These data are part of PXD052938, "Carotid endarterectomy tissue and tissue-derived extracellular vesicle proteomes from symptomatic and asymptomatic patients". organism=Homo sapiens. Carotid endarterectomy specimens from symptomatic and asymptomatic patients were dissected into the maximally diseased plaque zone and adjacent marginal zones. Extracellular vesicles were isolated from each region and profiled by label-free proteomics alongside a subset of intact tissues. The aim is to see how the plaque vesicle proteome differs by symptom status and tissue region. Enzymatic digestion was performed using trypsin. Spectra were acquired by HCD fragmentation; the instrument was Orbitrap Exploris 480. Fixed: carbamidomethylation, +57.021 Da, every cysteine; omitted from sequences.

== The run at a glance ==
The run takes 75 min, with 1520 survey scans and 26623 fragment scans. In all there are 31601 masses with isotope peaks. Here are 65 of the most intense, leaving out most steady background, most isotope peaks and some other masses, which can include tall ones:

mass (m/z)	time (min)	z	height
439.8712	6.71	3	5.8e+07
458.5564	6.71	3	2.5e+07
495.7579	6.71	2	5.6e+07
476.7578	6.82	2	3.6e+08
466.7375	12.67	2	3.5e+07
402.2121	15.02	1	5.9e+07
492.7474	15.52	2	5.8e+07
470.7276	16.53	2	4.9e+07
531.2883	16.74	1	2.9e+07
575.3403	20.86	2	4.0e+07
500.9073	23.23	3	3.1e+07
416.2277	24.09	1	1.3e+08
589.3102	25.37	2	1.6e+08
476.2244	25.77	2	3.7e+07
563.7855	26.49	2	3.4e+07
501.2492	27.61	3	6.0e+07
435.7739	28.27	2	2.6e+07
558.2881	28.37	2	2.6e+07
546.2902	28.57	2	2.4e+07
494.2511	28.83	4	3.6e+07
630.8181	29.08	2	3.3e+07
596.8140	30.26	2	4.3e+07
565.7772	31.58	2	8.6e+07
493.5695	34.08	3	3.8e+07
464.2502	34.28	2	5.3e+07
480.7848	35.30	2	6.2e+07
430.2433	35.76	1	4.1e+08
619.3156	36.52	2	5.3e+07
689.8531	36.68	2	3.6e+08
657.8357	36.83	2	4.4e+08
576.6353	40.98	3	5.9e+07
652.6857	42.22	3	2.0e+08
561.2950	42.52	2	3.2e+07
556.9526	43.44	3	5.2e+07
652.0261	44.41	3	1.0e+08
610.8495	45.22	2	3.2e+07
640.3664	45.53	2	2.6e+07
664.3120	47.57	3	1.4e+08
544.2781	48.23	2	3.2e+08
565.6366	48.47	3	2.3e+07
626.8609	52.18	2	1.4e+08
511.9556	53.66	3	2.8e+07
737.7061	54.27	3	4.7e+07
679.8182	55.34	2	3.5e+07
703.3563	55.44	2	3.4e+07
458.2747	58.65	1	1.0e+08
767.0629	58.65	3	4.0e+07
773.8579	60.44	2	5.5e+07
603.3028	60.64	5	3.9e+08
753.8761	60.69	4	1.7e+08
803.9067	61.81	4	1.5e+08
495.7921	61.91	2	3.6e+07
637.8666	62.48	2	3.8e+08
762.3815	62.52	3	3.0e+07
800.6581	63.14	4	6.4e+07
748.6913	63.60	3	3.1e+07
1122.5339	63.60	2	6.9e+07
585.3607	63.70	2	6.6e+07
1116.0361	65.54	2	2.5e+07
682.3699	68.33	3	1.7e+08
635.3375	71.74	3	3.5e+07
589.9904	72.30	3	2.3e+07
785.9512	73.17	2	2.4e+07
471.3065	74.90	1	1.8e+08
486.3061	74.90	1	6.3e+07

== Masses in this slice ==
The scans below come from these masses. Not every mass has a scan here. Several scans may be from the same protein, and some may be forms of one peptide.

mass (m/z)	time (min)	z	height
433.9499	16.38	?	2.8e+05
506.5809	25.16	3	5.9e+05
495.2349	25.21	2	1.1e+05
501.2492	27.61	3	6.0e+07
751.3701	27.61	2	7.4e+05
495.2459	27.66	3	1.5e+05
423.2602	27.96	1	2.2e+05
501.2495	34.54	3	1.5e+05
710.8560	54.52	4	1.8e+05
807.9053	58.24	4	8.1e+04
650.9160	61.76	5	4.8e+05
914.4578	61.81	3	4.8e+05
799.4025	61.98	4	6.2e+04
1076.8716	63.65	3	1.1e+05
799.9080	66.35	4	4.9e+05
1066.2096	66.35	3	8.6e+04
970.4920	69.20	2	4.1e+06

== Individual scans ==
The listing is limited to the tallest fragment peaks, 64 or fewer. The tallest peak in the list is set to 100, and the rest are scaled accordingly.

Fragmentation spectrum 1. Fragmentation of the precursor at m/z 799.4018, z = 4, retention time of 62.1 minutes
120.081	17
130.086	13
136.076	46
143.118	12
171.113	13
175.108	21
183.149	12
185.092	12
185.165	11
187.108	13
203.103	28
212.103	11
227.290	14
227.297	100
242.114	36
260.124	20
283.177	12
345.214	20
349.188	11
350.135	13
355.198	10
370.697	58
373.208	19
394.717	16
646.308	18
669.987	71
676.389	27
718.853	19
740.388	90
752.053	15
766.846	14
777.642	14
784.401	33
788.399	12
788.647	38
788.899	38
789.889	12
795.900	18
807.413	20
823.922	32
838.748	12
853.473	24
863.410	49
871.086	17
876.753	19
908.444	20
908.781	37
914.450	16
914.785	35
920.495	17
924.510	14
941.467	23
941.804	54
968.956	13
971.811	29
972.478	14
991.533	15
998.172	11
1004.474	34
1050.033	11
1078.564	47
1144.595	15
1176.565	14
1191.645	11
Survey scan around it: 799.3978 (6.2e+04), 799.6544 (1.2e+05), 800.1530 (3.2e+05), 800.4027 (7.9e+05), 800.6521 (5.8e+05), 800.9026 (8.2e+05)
Candidates:
* TTGIVLD[-18.0106]SGDGVTHNVPIYEGYALPHAIM[+15.9949]R | unlikely
* TTGIVLDSGD[-18.0106]GVTHNVPIYEGYALPHAIM[+15.9949]R | unlikely
* TTGIVLDSGDGVT[-18.0106]HNVPIYEGYALPHAIM[+15.9949]R | unlikely
* TTGIVLDS[-18.0106]GDGVTHNVPIYEGYALPHAIM[+15.9949]R | unlikely
Positional isomers that this scan does not fully resolve.
Peaks accounted for (top candidate): 740.39 y6, 370.70 y6^2, 853.47 y7, 924.51 y8, 1144.60 y10, 718.85 y12^2, 823.92 y14^2, 752.05 y20^3, 908.44 y25^3, 998.17 y28^3, 203.10 b2, 260.12 b3, 373.21 b4, 941.47 b10, 676.39 y6-CH4SO, 185.09 b2-H2O, 242.11 b3-H2O, 355.20 b4-H2O, 175.11 a2, 345.21 a4, 350.14 int. YEG, 136.08 imm(Y), 908.78 y25^3 M+1

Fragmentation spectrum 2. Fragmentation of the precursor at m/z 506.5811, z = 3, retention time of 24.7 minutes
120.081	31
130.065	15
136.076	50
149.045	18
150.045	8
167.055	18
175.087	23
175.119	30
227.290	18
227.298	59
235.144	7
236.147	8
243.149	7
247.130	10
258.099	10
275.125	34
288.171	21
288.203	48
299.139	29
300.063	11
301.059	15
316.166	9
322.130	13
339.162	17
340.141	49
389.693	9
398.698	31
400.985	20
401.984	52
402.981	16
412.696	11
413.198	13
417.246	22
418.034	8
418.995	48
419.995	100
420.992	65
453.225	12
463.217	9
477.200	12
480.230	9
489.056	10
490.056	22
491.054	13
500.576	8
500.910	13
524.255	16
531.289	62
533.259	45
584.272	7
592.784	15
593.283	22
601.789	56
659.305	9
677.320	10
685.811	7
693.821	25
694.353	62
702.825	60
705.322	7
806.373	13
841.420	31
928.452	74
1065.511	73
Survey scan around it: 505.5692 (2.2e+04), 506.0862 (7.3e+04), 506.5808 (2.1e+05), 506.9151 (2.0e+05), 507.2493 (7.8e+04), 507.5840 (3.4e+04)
Candidates:
* IW[+15.9949]HHSFYNELR | probable
Peaks accounted for: 175.12 y1, 288.20 y2, 417.25 y3, 531.29 y4, 694.35 y5, 841.42 y6, 928.45 y7, 1065.51 y8, 533.26 y8^2, 601.79 y9^2, 702.83 y10^2, 316.17 b2, 453.23 b3, 677.32 b5, 339.16 b5^2, 412.70 b6^2, 524.26 y8-H2O^2, 592.78 y9-H2O^2, 693.82 y10-H2O^2, 659.31 b5-H2O, 806.37 b6-H2O, 288.17 a2, 500.58 p-H2O^3, 500.91 p-NH3^3, 247.13 int. HH-CO, 275.13 int. HH, 340.14 int. W[+15.9949]H, 477.20 int. W[+15.9949]HH, 120.08 imm(F), 136.08 imm(Y), 593.28 y9-H2O^2 M+1

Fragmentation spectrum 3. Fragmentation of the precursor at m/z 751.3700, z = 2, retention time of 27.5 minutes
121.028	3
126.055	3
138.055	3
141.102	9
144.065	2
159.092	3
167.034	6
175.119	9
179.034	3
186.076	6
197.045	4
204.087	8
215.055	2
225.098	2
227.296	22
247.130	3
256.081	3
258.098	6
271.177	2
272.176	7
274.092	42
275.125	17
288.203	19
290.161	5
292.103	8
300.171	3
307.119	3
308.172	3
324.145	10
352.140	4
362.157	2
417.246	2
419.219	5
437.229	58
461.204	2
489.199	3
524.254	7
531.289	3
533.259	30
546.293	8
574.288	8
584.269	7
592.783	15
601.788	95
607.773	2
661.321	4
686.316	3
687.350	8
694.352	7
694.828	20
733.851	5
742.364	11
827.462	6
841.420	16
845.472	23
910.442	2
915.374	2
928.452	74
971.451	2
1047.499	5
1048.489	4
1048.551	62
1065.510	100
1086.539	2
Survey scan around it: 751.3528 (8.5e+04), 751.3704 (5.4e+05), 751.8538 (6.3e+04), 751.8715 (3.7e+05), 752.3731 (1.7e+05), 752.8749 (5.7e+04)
Against scan 2, this peptide measures about 16.00 Da lighter. Recurring here: that scan's y3, y4, y5, y6, y7, y8, y8^2 and y9^2. Shifted by that mass, divided by the ion's charge: that scan's b2 to 300.17, b3 to 437.23, b5 to 661.32, y10^2 to 694.83.
Candidates:
* IWHHSFYNELR | confident
Peaks accounted for: 175.12 y1, 288.20 y2, 417.25 y3, 531.29 y4, 694.35 y5, 841.42 y6, 928.45 y7, 1065.51 y8, 533.26 y8^2, 601.79 y9^2, 694.83 y10^2, 300.17 b2, 437.23 b3, 574.29 b4, 661.32 b5, 971.45 b7, 607.77 b9^2, 271.18 y2-NH3, 910.44 y7-H2O, 1047.50 y8-H2O, 1048.49 y8-NH3, 524.25 y8-H2O^2, 592.78 y9-H2O^2, 686.32 y10-NH3^2, 419.22 b3-H2O, 272.18 a2, 546.29 a4, 742.36 p-H2O^2, 225.10 int. HS, 247.13 int. HH-CO, 275.13 int. HH, 324.15 int. WH, 362.16 int. HHS, 461.20 int. WHH, 159.09 imm(W)

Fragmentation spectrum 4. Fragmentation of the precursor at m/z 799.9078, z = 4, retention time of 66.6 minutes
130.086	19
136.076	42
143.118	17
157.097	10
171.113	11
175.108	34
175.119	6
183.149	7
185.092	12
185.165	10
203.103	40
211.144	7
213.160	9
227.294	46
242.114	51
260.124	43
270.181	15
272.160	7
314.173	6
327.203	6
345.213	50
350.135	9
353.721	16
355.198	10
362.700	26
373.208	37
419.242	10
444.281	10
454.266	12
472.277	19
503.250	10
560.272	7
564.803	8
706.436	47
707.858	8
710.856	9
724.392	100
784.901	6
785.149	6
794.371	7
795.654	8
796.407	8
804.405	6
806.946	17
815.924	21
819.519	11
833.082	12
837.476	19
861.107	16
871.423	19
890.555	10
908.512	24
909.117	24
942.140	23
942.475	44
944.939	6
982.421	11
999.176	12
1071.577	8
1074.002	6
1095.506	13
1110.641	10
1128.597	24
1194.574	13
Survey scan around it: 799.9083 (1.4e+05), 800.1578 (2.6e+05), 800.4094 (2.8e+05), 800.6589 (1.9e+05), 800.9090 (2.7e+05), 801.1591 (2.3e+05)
Candidates:
* TTGIVLDSGDGVTHNVPIYEGYALPHAIMR | confident
Peaks accounted for: 175.12 y1, 419.24 y3, 314.17 y5^2, 724.39 y6, 362.70 y6^2, 837.48 y7, 908.51 y8, 1071.58 y9, 1128.60 y10, 564.80 y10^2, 710.86 y12^2, 815.92 y14^2, 833.08 y23^3, 871.42 y24^3, 909.12 y25^3, 942.14 y26^3, 203.10 b2, 260.12 b3, 373.21 b4, 472.28 b5, 185.09 b2-H2O, 242.11 b3-H2O, 355.20 b4-H2O, 454.27 b5-H2O, 175.11 a2, 345.21 a4, 444.28 a5, 795.65 p-NH3^4, 143.12 int. GI-CO, 157.10 int. GV, 171.11 int. GI, 183.15 int. PI-CO, 185.17 int. IV-CO, 211.14 int. PI, 213.16 int. IV, 270.18 int. GIV, 272.16 int. TGI, 350.14 int. YEG, 503.25 int. PIYE, 560.27 int. PIYEG, 136.08 imm(Y), 942.48 y26^3 M+1

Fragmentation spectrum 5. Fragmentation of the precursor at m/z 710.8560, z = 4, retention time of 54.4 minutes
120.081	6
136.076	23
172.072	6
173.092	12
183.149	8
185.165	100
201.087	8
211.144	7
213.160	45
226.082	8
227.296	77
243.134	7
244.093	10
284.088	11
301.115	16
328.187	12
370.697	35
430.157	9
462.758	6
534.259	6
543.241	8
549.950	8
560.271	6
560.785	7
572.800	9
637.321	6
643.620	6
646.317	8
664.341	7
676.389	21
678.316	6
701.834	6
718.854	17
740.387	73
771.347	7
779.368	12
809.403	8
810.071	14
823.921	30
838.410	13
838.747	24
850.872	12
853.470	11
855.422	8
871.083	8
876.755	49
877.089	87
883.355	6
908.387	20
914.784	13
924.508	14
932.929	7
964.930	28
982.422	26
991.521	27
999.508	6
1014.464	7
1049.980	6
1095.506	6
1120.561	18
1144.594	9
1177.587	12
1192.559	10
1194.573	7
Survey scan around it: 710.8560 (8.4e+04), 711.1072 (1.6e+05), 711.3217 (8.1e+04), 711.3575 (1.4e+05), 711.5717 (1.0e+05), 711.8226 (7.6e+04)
Candidates:
* VLDSGDGVTHNVPIYEGYALPHAIM[+15.9949]R | likely
* VLDSGDGVTHNVPIYEGYALP[+15.9949]HAIMR | unlikely
Positional isomers that this scan does not fully resolve.
Peaks accounted for (top candidate): 740.39 y6, 370.70 y6^2, 853.47 y7, 924.51 y8, 462.76 y8^2, 1144.59 y10, 572.80 y10^2, 637.32 y11^2, 718.85 y12^2, 823.92 y14^2, 809.40 y22^3, 838.41 y23^3, 876.76 y24^3, 213.16 b2, 328.19 b3, 1095.51 b11, 1194.57 b12, 646.32 b13^2, 676.39 y6-CH4SO, 185.17 a2, 183.15 int. PI-CO, 211.14 int. PI, 560.27 int. PIYEG, 136.08 imm(Y), 838.75 y23^3 M+1, 877.09 y24^3 M+1

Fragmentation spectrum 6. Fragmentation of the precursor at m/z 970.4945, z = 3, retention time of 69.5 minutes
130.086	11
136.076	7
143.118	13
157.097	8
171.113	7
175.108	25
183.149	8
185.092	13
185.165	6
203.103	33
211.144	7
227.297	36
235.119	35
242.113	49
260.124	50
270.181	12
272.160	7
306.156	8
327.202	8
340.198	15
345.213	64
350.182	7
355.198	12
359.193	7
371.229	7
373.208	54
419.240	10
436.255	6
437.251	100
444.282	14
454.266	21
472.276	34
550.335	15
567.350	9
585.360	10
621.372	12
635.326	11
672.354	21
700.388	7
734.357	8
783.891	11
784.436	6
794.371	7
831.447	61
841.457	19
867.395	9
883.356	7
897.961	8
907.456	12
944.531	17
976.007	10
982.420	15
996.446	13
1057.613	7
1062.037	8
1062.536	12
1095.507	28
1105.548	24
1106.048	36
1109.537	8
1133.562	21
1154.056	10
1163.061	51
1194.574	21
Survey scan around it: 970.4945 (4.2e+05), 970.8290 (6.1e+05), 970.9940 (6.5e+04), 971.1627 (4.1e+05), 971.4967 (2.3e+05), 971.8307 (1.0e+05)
Against scan 4, the neutral mass is about 287.14 Da lighter. Shared peaks include that scan's b2, b3, b4 and b5. Shifted by that mass: scan 4's y6 to 437.25 (y4 here), y7 to 550.34 (y5 here), y8 to 621.37 (y6 here), y9 to 784.44 (y7 here), y10 to 841.46 (y8 here).
Candidates:
* TTGIVLDSGDGVTHNVPIYEGYALPHAI | confident
Peaks accounted for: 340.20 y3, 437.25 y4, 550.34 y5, 621.37 y6, 784.44 y7, 841.46 y8, 1133.56 y10, 672.35 y12^2, 897.96 y16^2, 976.01 y18^2, 1062.04 y20^2, 1105.55 y21^2, 1163.06 y22^2, 203.10 b2, 260.12 b3, 373.21 b4, 472.28 b5, 585.36 b6, 700.39 b7, 734.36 b15^2, 783.89 b16^2, 419.24 y4-H2O, 1154.06 y22-H2O^2, 185.09 b2-H2O, 242.11 b3-H2O, 355.20 b4-H2O, 454.27 b5-H2O, 567.35 b6-H2O, 175.11 a2, 345.21 a4, 444.28 a5, 143.12 int. GI-CO, 157.10 int. GV, 171.11 int. GI, 183.15 int. PI-CO, 211.14 int. PI, 235.12 int. PH, 270.18 int. GIV, 272.16 int. TGI, 306.16 int. PHA, 371.23 int. TGIV, 136.08 imm(Y), 1062.54 y20^2 M+1, 1106.05 y21^2 M+1

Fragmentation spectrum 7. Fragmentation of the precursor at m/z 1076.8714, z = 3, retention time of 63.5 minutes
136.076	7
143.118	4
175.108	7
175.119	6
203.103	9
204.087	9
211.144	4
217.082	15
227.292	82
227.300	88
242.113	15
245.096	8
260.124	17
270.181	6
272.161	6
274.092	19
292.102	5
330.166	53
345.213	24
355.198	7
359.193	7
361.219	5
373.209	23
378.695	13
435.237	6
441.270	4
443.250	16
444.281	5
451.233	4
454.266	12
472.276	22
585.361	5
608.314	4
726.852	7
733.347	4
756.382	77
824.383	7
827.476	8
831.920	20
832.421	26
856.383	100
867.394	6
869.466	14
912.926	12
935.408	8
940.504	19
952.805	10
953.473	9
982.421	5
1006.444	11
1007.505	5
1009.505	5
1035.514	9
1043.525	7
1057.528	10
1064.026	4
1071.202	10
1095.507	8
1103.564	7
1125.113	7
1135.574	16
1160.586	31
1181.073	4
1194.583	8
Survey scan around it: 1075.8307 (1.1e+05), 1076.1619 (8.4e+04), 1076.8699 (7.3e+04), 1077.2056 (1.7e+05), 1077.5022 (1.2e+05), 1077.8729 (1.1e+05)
Against scan 4, the neutral mass is about 31.99 Da heavier. The peaks in common include that scan's b2, b3, b4, b5 and y1. Moved by the same mass, divided by the ion's charge: that scan's y6 to 756.38, y6^2 to 378.70, y7 to 869.47, y8 to 940.50, y9 to 1103.56.
Candidates:
* TTGIVLDSGDGVTHNVPIYEGYALP[+15.9949]HAIM[+15.9949]R | likely
* TTGIVLDSGDGVTHNVPIYEGYALPH[+15.9949]AIM[+15.9949]R | unlikely
Positional isomers that this scan does not fully resolve.
Peaks accounted for (top candidate): 175.12 y1, 435.24 y3, 756.38 y6, 378.70 y6^2, 869.47 y7, 940.50 y8, 1103.56 y9, 1160.59 y10, 726.85 y12^2, 831.92 y14^2, 1057.53 y18^2, 1135.57 y20^2, 1009.51 y28^3, 203.10 b2, 260.12 b3, 373.21 b4, 472.28 b5, 585.36 b6, 832.42 b17^2, 242.11 b3-H2O, 355.20 b4-H2O, 454.27 b5-H2O, 175.11 a2, 345.21 a4, 444.28 a5, 1071.20 p-NH3^3, 270.18 int. GIV, 272.16 int. TGI, 441.27 int. IVLD, 136.08 imm(Y)

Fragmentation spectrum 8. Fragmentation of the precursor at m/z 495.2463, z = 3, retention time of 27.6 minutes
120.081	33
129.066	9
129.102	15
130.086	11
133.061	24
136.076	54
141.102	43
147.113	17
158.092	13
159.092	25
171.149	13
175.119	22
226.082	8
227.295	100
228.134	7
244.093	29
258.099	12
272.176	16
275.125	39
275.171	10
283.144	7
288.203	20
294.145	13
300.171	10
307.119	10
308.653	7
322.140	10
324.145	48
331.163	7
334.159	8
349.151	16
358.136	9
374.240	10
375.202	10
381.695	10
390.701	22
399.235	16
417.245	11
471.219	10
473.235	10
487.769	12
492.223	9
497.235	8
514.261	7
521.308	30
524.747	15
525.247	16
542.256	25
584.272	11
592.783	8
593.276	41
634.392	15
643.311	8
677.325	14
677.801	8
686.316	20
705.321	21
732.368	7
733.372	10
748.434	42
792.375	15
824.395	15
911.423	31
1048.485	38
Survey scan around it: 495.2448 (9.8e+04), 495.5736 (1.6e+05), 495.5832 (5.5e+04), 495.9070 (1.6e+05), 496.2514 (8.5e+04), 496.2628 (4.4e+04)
Candidates:
* IWHHS[-18.0106]FYNELR | possible
Peaks accounted for: 175.12 y1, 288.20 y2, 417.25 y3, 592.78 y9^2, 300.17 b2, 643.31 b5, 158.09 y1-NH3, 399.24 y3-H2O, 514.26 y4-NH3, 677.33 y5-NH3, 824.40 y6-NH3, 584.27 y9-NH3^2, 272.18 a2, 120.08 imm(F), 136.08 imm(Y), 159.09 imm(W)

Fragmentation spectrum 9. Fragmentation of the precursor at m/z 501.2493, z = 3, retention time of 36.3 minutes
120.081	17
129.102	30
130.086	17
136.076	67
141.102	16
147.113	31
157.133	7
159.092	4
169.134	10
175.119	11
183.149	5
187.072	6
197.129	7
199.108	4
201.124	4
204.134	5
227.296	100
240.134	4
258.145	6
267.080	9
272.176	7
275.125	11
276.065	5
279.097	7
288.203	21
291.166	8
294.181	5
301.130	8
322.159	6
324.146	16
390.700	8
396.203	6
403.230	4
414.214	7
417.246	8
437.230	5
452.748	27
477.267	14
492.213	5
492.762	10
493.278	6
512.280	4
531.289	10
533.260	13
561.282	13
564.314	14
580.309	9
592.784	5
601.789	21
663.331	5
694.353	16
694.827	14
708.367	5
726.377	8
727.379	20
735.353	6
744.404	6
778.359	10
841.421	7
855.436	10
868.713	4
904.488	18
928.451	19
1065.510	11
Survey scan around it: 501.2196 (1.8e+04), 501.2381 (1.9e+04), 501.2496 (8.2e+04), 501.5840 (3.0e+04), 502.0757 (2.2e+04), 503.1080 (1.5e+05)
The same neutral mass as scan 3, at another charge, but 9 min later. The peaks in common include scan 3's y4, y5, y6, y7, y8, y8^2, y9^2 and y10^2.
Candidates:
* IWHHSFYNELR | confident
Peaks accounted for: 175.12 y1, 288.20 y2, 417.25 y3, 531.29 y4, 694.35 y5, 841.42 y6, 928.45 y7, 1065.51 y8, 533.26 y8^2, 601.79 y9^2, 694.83 y10^2, 437.23 b3, 592.78 y9-H2O^2, 322.16 b5-H2O^2, 272.18 a2, 120.08 imm(F), 136.08 imm(Y), 159.09 imm(W)

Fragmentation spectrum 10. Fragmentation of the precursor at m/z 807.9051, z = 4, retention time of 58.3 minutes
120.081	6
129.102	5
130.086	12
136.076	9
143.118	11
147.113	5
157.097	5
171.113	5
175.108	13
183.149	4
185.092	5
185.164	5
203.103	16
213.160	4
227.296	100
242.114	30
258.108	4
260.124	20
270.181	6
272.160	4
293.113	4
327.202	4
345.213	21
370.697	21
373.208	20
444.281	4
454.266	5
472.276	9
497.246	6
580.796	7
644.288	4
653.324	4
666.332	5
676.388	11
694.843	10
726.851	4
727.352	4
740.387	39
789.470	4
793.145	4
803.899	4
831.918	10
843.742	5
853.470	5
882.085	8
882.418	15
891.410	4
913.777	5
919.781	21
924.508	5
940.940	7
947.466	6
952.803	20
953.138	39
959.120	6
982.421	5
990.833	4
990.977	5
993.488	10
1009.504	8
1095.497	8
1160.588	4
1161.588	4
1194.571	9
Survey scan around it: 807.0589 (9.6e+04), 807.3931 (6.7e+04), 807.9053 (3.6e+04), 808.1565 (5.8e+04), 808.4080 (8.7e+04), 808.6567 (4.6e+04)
Candidates: none found

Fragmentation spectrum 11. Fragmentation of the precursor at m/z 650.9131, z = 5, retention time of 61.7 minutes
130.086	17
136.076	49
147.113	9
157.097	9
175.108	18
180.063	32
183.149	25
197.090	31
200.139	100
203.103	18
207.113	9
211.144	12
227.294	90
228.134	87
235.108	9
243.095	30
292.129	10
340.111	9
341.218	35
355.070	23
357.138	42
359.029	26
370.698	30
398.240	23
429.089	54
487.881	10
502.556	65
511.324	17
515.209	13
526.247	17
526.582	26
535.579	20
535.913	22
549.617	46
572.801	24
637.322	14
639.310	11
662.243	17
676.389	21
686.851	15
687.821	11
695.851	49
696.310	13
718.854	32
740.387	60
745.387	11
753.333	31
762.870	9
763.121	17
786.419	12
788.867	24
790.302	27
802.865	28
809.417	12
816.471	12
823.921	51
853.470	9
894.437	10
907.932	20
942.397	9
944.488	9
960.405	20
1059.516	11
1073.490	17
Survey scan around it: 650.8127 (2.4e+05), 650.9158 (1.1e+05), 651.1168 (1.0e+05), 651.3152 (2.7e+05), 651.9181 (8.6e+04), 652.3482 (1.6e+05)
Candidates:
* TTGIVLDSGDGVTHNVPIYEGYALPHAIM[+15.9949]R with a calcium ion in place of two protons (+37.947 Da); the site is not settled | unlikely
* TTGIVLDSGDGVTHNVPIYEGYALP[+15.9949]HAIMR + a calcium ion in place of two protons (+37.947 Da) (site open) | unlikely
Positional isomers that this scan does not fully resolve.
Peaks accounted for (top candidate): 740.39 y6, 370.70 y6^2, 853.47 y7, 572.80 y10^2, 637.32 y11^2, 718.85 y12^2, 823.92 y14^2, 549.62 y14^3, 203.10 b2, 696.31 b14^2, 753.33 b15^2, 802.87 b16^2, 907.93 b18^2, 676.39 y6-CH4SO, 686.85 y12-CH4SO^2, 1073.49 b21-H2O^2, 175.11 a2, 292.13 int. GYA, 136.08 imm(Y)

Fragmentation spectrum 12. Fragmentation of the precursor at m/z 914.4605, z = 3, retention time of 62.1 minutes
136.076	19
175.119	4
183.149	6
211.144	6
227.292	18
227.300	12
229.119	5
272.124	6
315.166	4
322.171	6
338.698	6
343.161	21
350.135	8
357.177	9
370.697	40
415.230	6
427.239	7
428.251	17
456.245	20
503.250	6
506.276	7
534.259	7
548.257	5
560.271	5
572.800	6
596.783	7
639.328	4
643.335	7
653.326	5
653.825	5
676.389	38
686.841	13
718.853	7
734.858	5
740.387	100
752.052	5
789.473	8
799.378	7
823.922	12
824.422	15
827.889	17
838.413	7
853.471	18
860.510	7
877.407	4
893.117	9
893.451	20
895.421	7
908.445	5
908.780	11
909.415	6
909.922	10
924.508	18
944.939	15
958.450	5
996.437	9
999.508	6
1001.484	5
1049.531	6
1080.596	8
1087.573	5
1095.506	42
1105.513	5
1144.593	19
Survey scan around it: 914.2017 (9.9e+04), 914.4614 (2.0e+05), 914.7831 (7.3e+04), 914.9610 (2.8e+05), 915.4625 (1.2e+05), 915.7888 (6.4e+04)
Candidates:
* LDSGDGVTHNVPIYEGYALPHAIM[+15.9949]R | probable
Peaks accounted for: 175.12 y1, 506.28 y4, 643.34 y5, 322.17 y5^2, 740.39 y6, 370.70 y6^2, 853.47 y7, 427.24 y7^2, 924.51 y8, 1087.57 y9, 1144.59 y10, 572.80 y10^2, 718.85 y12^2, 823.92 y14^2, 1049.53 y18^2, 838.41 y23^3, 229.12 b2, 996.44 b10, 1095.51 b11, 548.26 b11^2, 596.78 b12^2, 653.33 b13^2, 734.86 b14^2, 799.38 b15^2, 827.89 b16^2, 909.42 b17^2, 944.94 b18^2, 1001.48 b19^2, 676.39 y6-CH4SO, 338.70 y6-CH4SO^2, 789.47 y7-CH4SO, 860.51 y8-CH4SO, 1080.60 y10-CH4SO, 893.12 p-CH4SO^3, 908.45 p-H2O^3, 908.78 p-NH3^3, 183.15 int. PI-CO, 211.14 int. PI, 272.12 int. DGV, 350.14 int. YEG, 503.25 int. PIYE, 560.27 int. PIYEG, 136.08 imm(Y), 653.83 b13^2 M+1, 824.42 y14^2 M+1, 893.45 p-CH4SO^3 M+1, 909.92 b17^2 M+1

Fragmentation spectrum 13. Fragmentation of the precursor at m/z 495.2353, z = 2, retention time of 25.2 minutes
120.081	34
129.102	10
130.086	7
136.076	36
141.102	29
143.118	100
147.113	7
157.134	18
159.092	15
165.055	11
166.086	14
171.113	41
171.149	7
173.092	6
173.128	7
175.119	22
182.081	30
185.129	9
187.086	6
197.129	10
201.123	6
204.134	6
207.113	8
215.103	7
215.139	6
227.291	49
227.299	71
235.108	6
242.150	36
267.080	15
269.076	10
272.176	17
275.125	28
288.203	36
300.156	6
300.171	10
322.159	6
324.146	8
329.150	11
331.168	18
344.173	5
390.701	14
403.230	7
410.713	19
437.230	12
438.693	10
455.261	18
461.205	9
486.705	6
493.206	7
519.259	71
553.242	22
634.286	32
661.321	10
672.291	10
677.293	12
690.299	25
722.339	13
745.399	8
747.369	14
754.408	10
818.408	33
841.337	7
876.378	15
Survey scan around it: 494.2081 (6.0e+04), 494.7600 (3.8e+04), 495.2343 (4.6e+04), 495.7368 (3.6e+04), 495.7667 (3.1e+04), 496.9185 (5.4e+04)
Relative to scan 3, the neutral mass is about 512.27 Da lighter. Shared peaks include that scan's b2, b3 and b5. Shifted by that mass, divided by the ion's charge: that scan's y5 to 182.08 (y1 here), y6 to 329.15 (y2 here), y8 to 553.24 (y4 here), y10^2 to 438.69 (y6^2 here).
Candidates:
* IWHHSFY | probable
Peaks accounted for: 182.08 y1, 329.15 y2, 553.24 y4, 690.30 y5, 876.38 y6, 438.69 y6^2, 300.17 b2, 437.23 b3, 661.32 b5, 331.17 b5^2, 672.29 y5-H2O, 322.16 b5-H2O^2, 272.18 a2, 461.21 int. WHH, 120.08 imm(F), 136.08 imm(Y), 159.09 imm(W)

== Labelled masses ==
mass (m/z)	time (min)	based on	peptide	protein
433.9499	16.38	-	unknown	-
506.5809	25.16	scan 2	IW[+15.9949]HHSFYNELR	ACTA2 (or a close relative)
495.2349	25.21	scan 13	IWHHSFY	ACTA2 (or a close relative)
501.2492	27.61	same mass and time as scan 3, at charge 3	IWHHSFYNELR	ACTA2 (or a close relative)
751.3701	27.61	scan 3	IWHHSFYNELR	ACTA2 (or a close relative)
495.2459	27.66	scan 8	IWHHS[-18.0106]FYNELR (only a guess)	ACTA2 (or a close relative), if the peptide is right
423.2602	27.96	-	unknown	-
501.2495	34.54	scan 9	IWHHSFYNELR	ACTA2 (or a close relative)
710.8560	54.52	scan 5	VLDSGDGVTHNVPIYEGYALPHAIM[+15.9949]R (site uncertain)	ACTA2 (or a close relative)
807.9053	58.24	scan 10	unknown	-
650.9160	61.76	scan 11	TTGIVLDSGDGVTHNVPIYEGYALPHAIM[+15.9949]R, carrying a calcium ion in place of two protons (+37.947 Da) at an undetermined site (only a guess)	ACTA2 (or a close relative), if the peptide is right
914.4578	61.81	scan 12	LDSGDGVTHNVPIYEGYALPHAIM[+15.9949]R	ACTA2 (or a close relative)
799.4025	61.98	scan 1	TTGIVLD[-18.0106]SGDGVTHNVPIYEGYALPHAIM[+15.9949]R (only a guess)	ACTA2 (or a close relative), if the peptide is right
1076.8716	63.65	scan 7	TTGIVLDSGDGVTHNVPIYEGYALP[+15.9949]HAIM[+15.9949]R (uncertain)	ACTA2 (or a close relative), if the peptide is right
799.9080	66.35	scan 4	TTGIVLDSGDGVTHNVPIYEGYALPHAIMR	ACTA2 (or a close relative)
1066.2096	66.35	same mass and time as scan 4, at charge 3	TTGIVLDSGDGVTHNVPIYEGYALPHAIMR	ACTA2 (or a close relative)
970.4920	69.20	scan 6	TTGIVLDSGDGVTHNVPIYEGYALPHAI	ACTA2 (or a close relative)

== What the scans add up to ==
- Scans 2, 3, 4, 5, 6, 9, 12 and 13: 6 peptides of Actin, aortic smooth muscle (ACTA2, P62736). These scans cover residues 87-97 and 150-179 of its 377 residues. Each could also come from a close relative. Scans 1, 7, 8 and 11 may belong here too.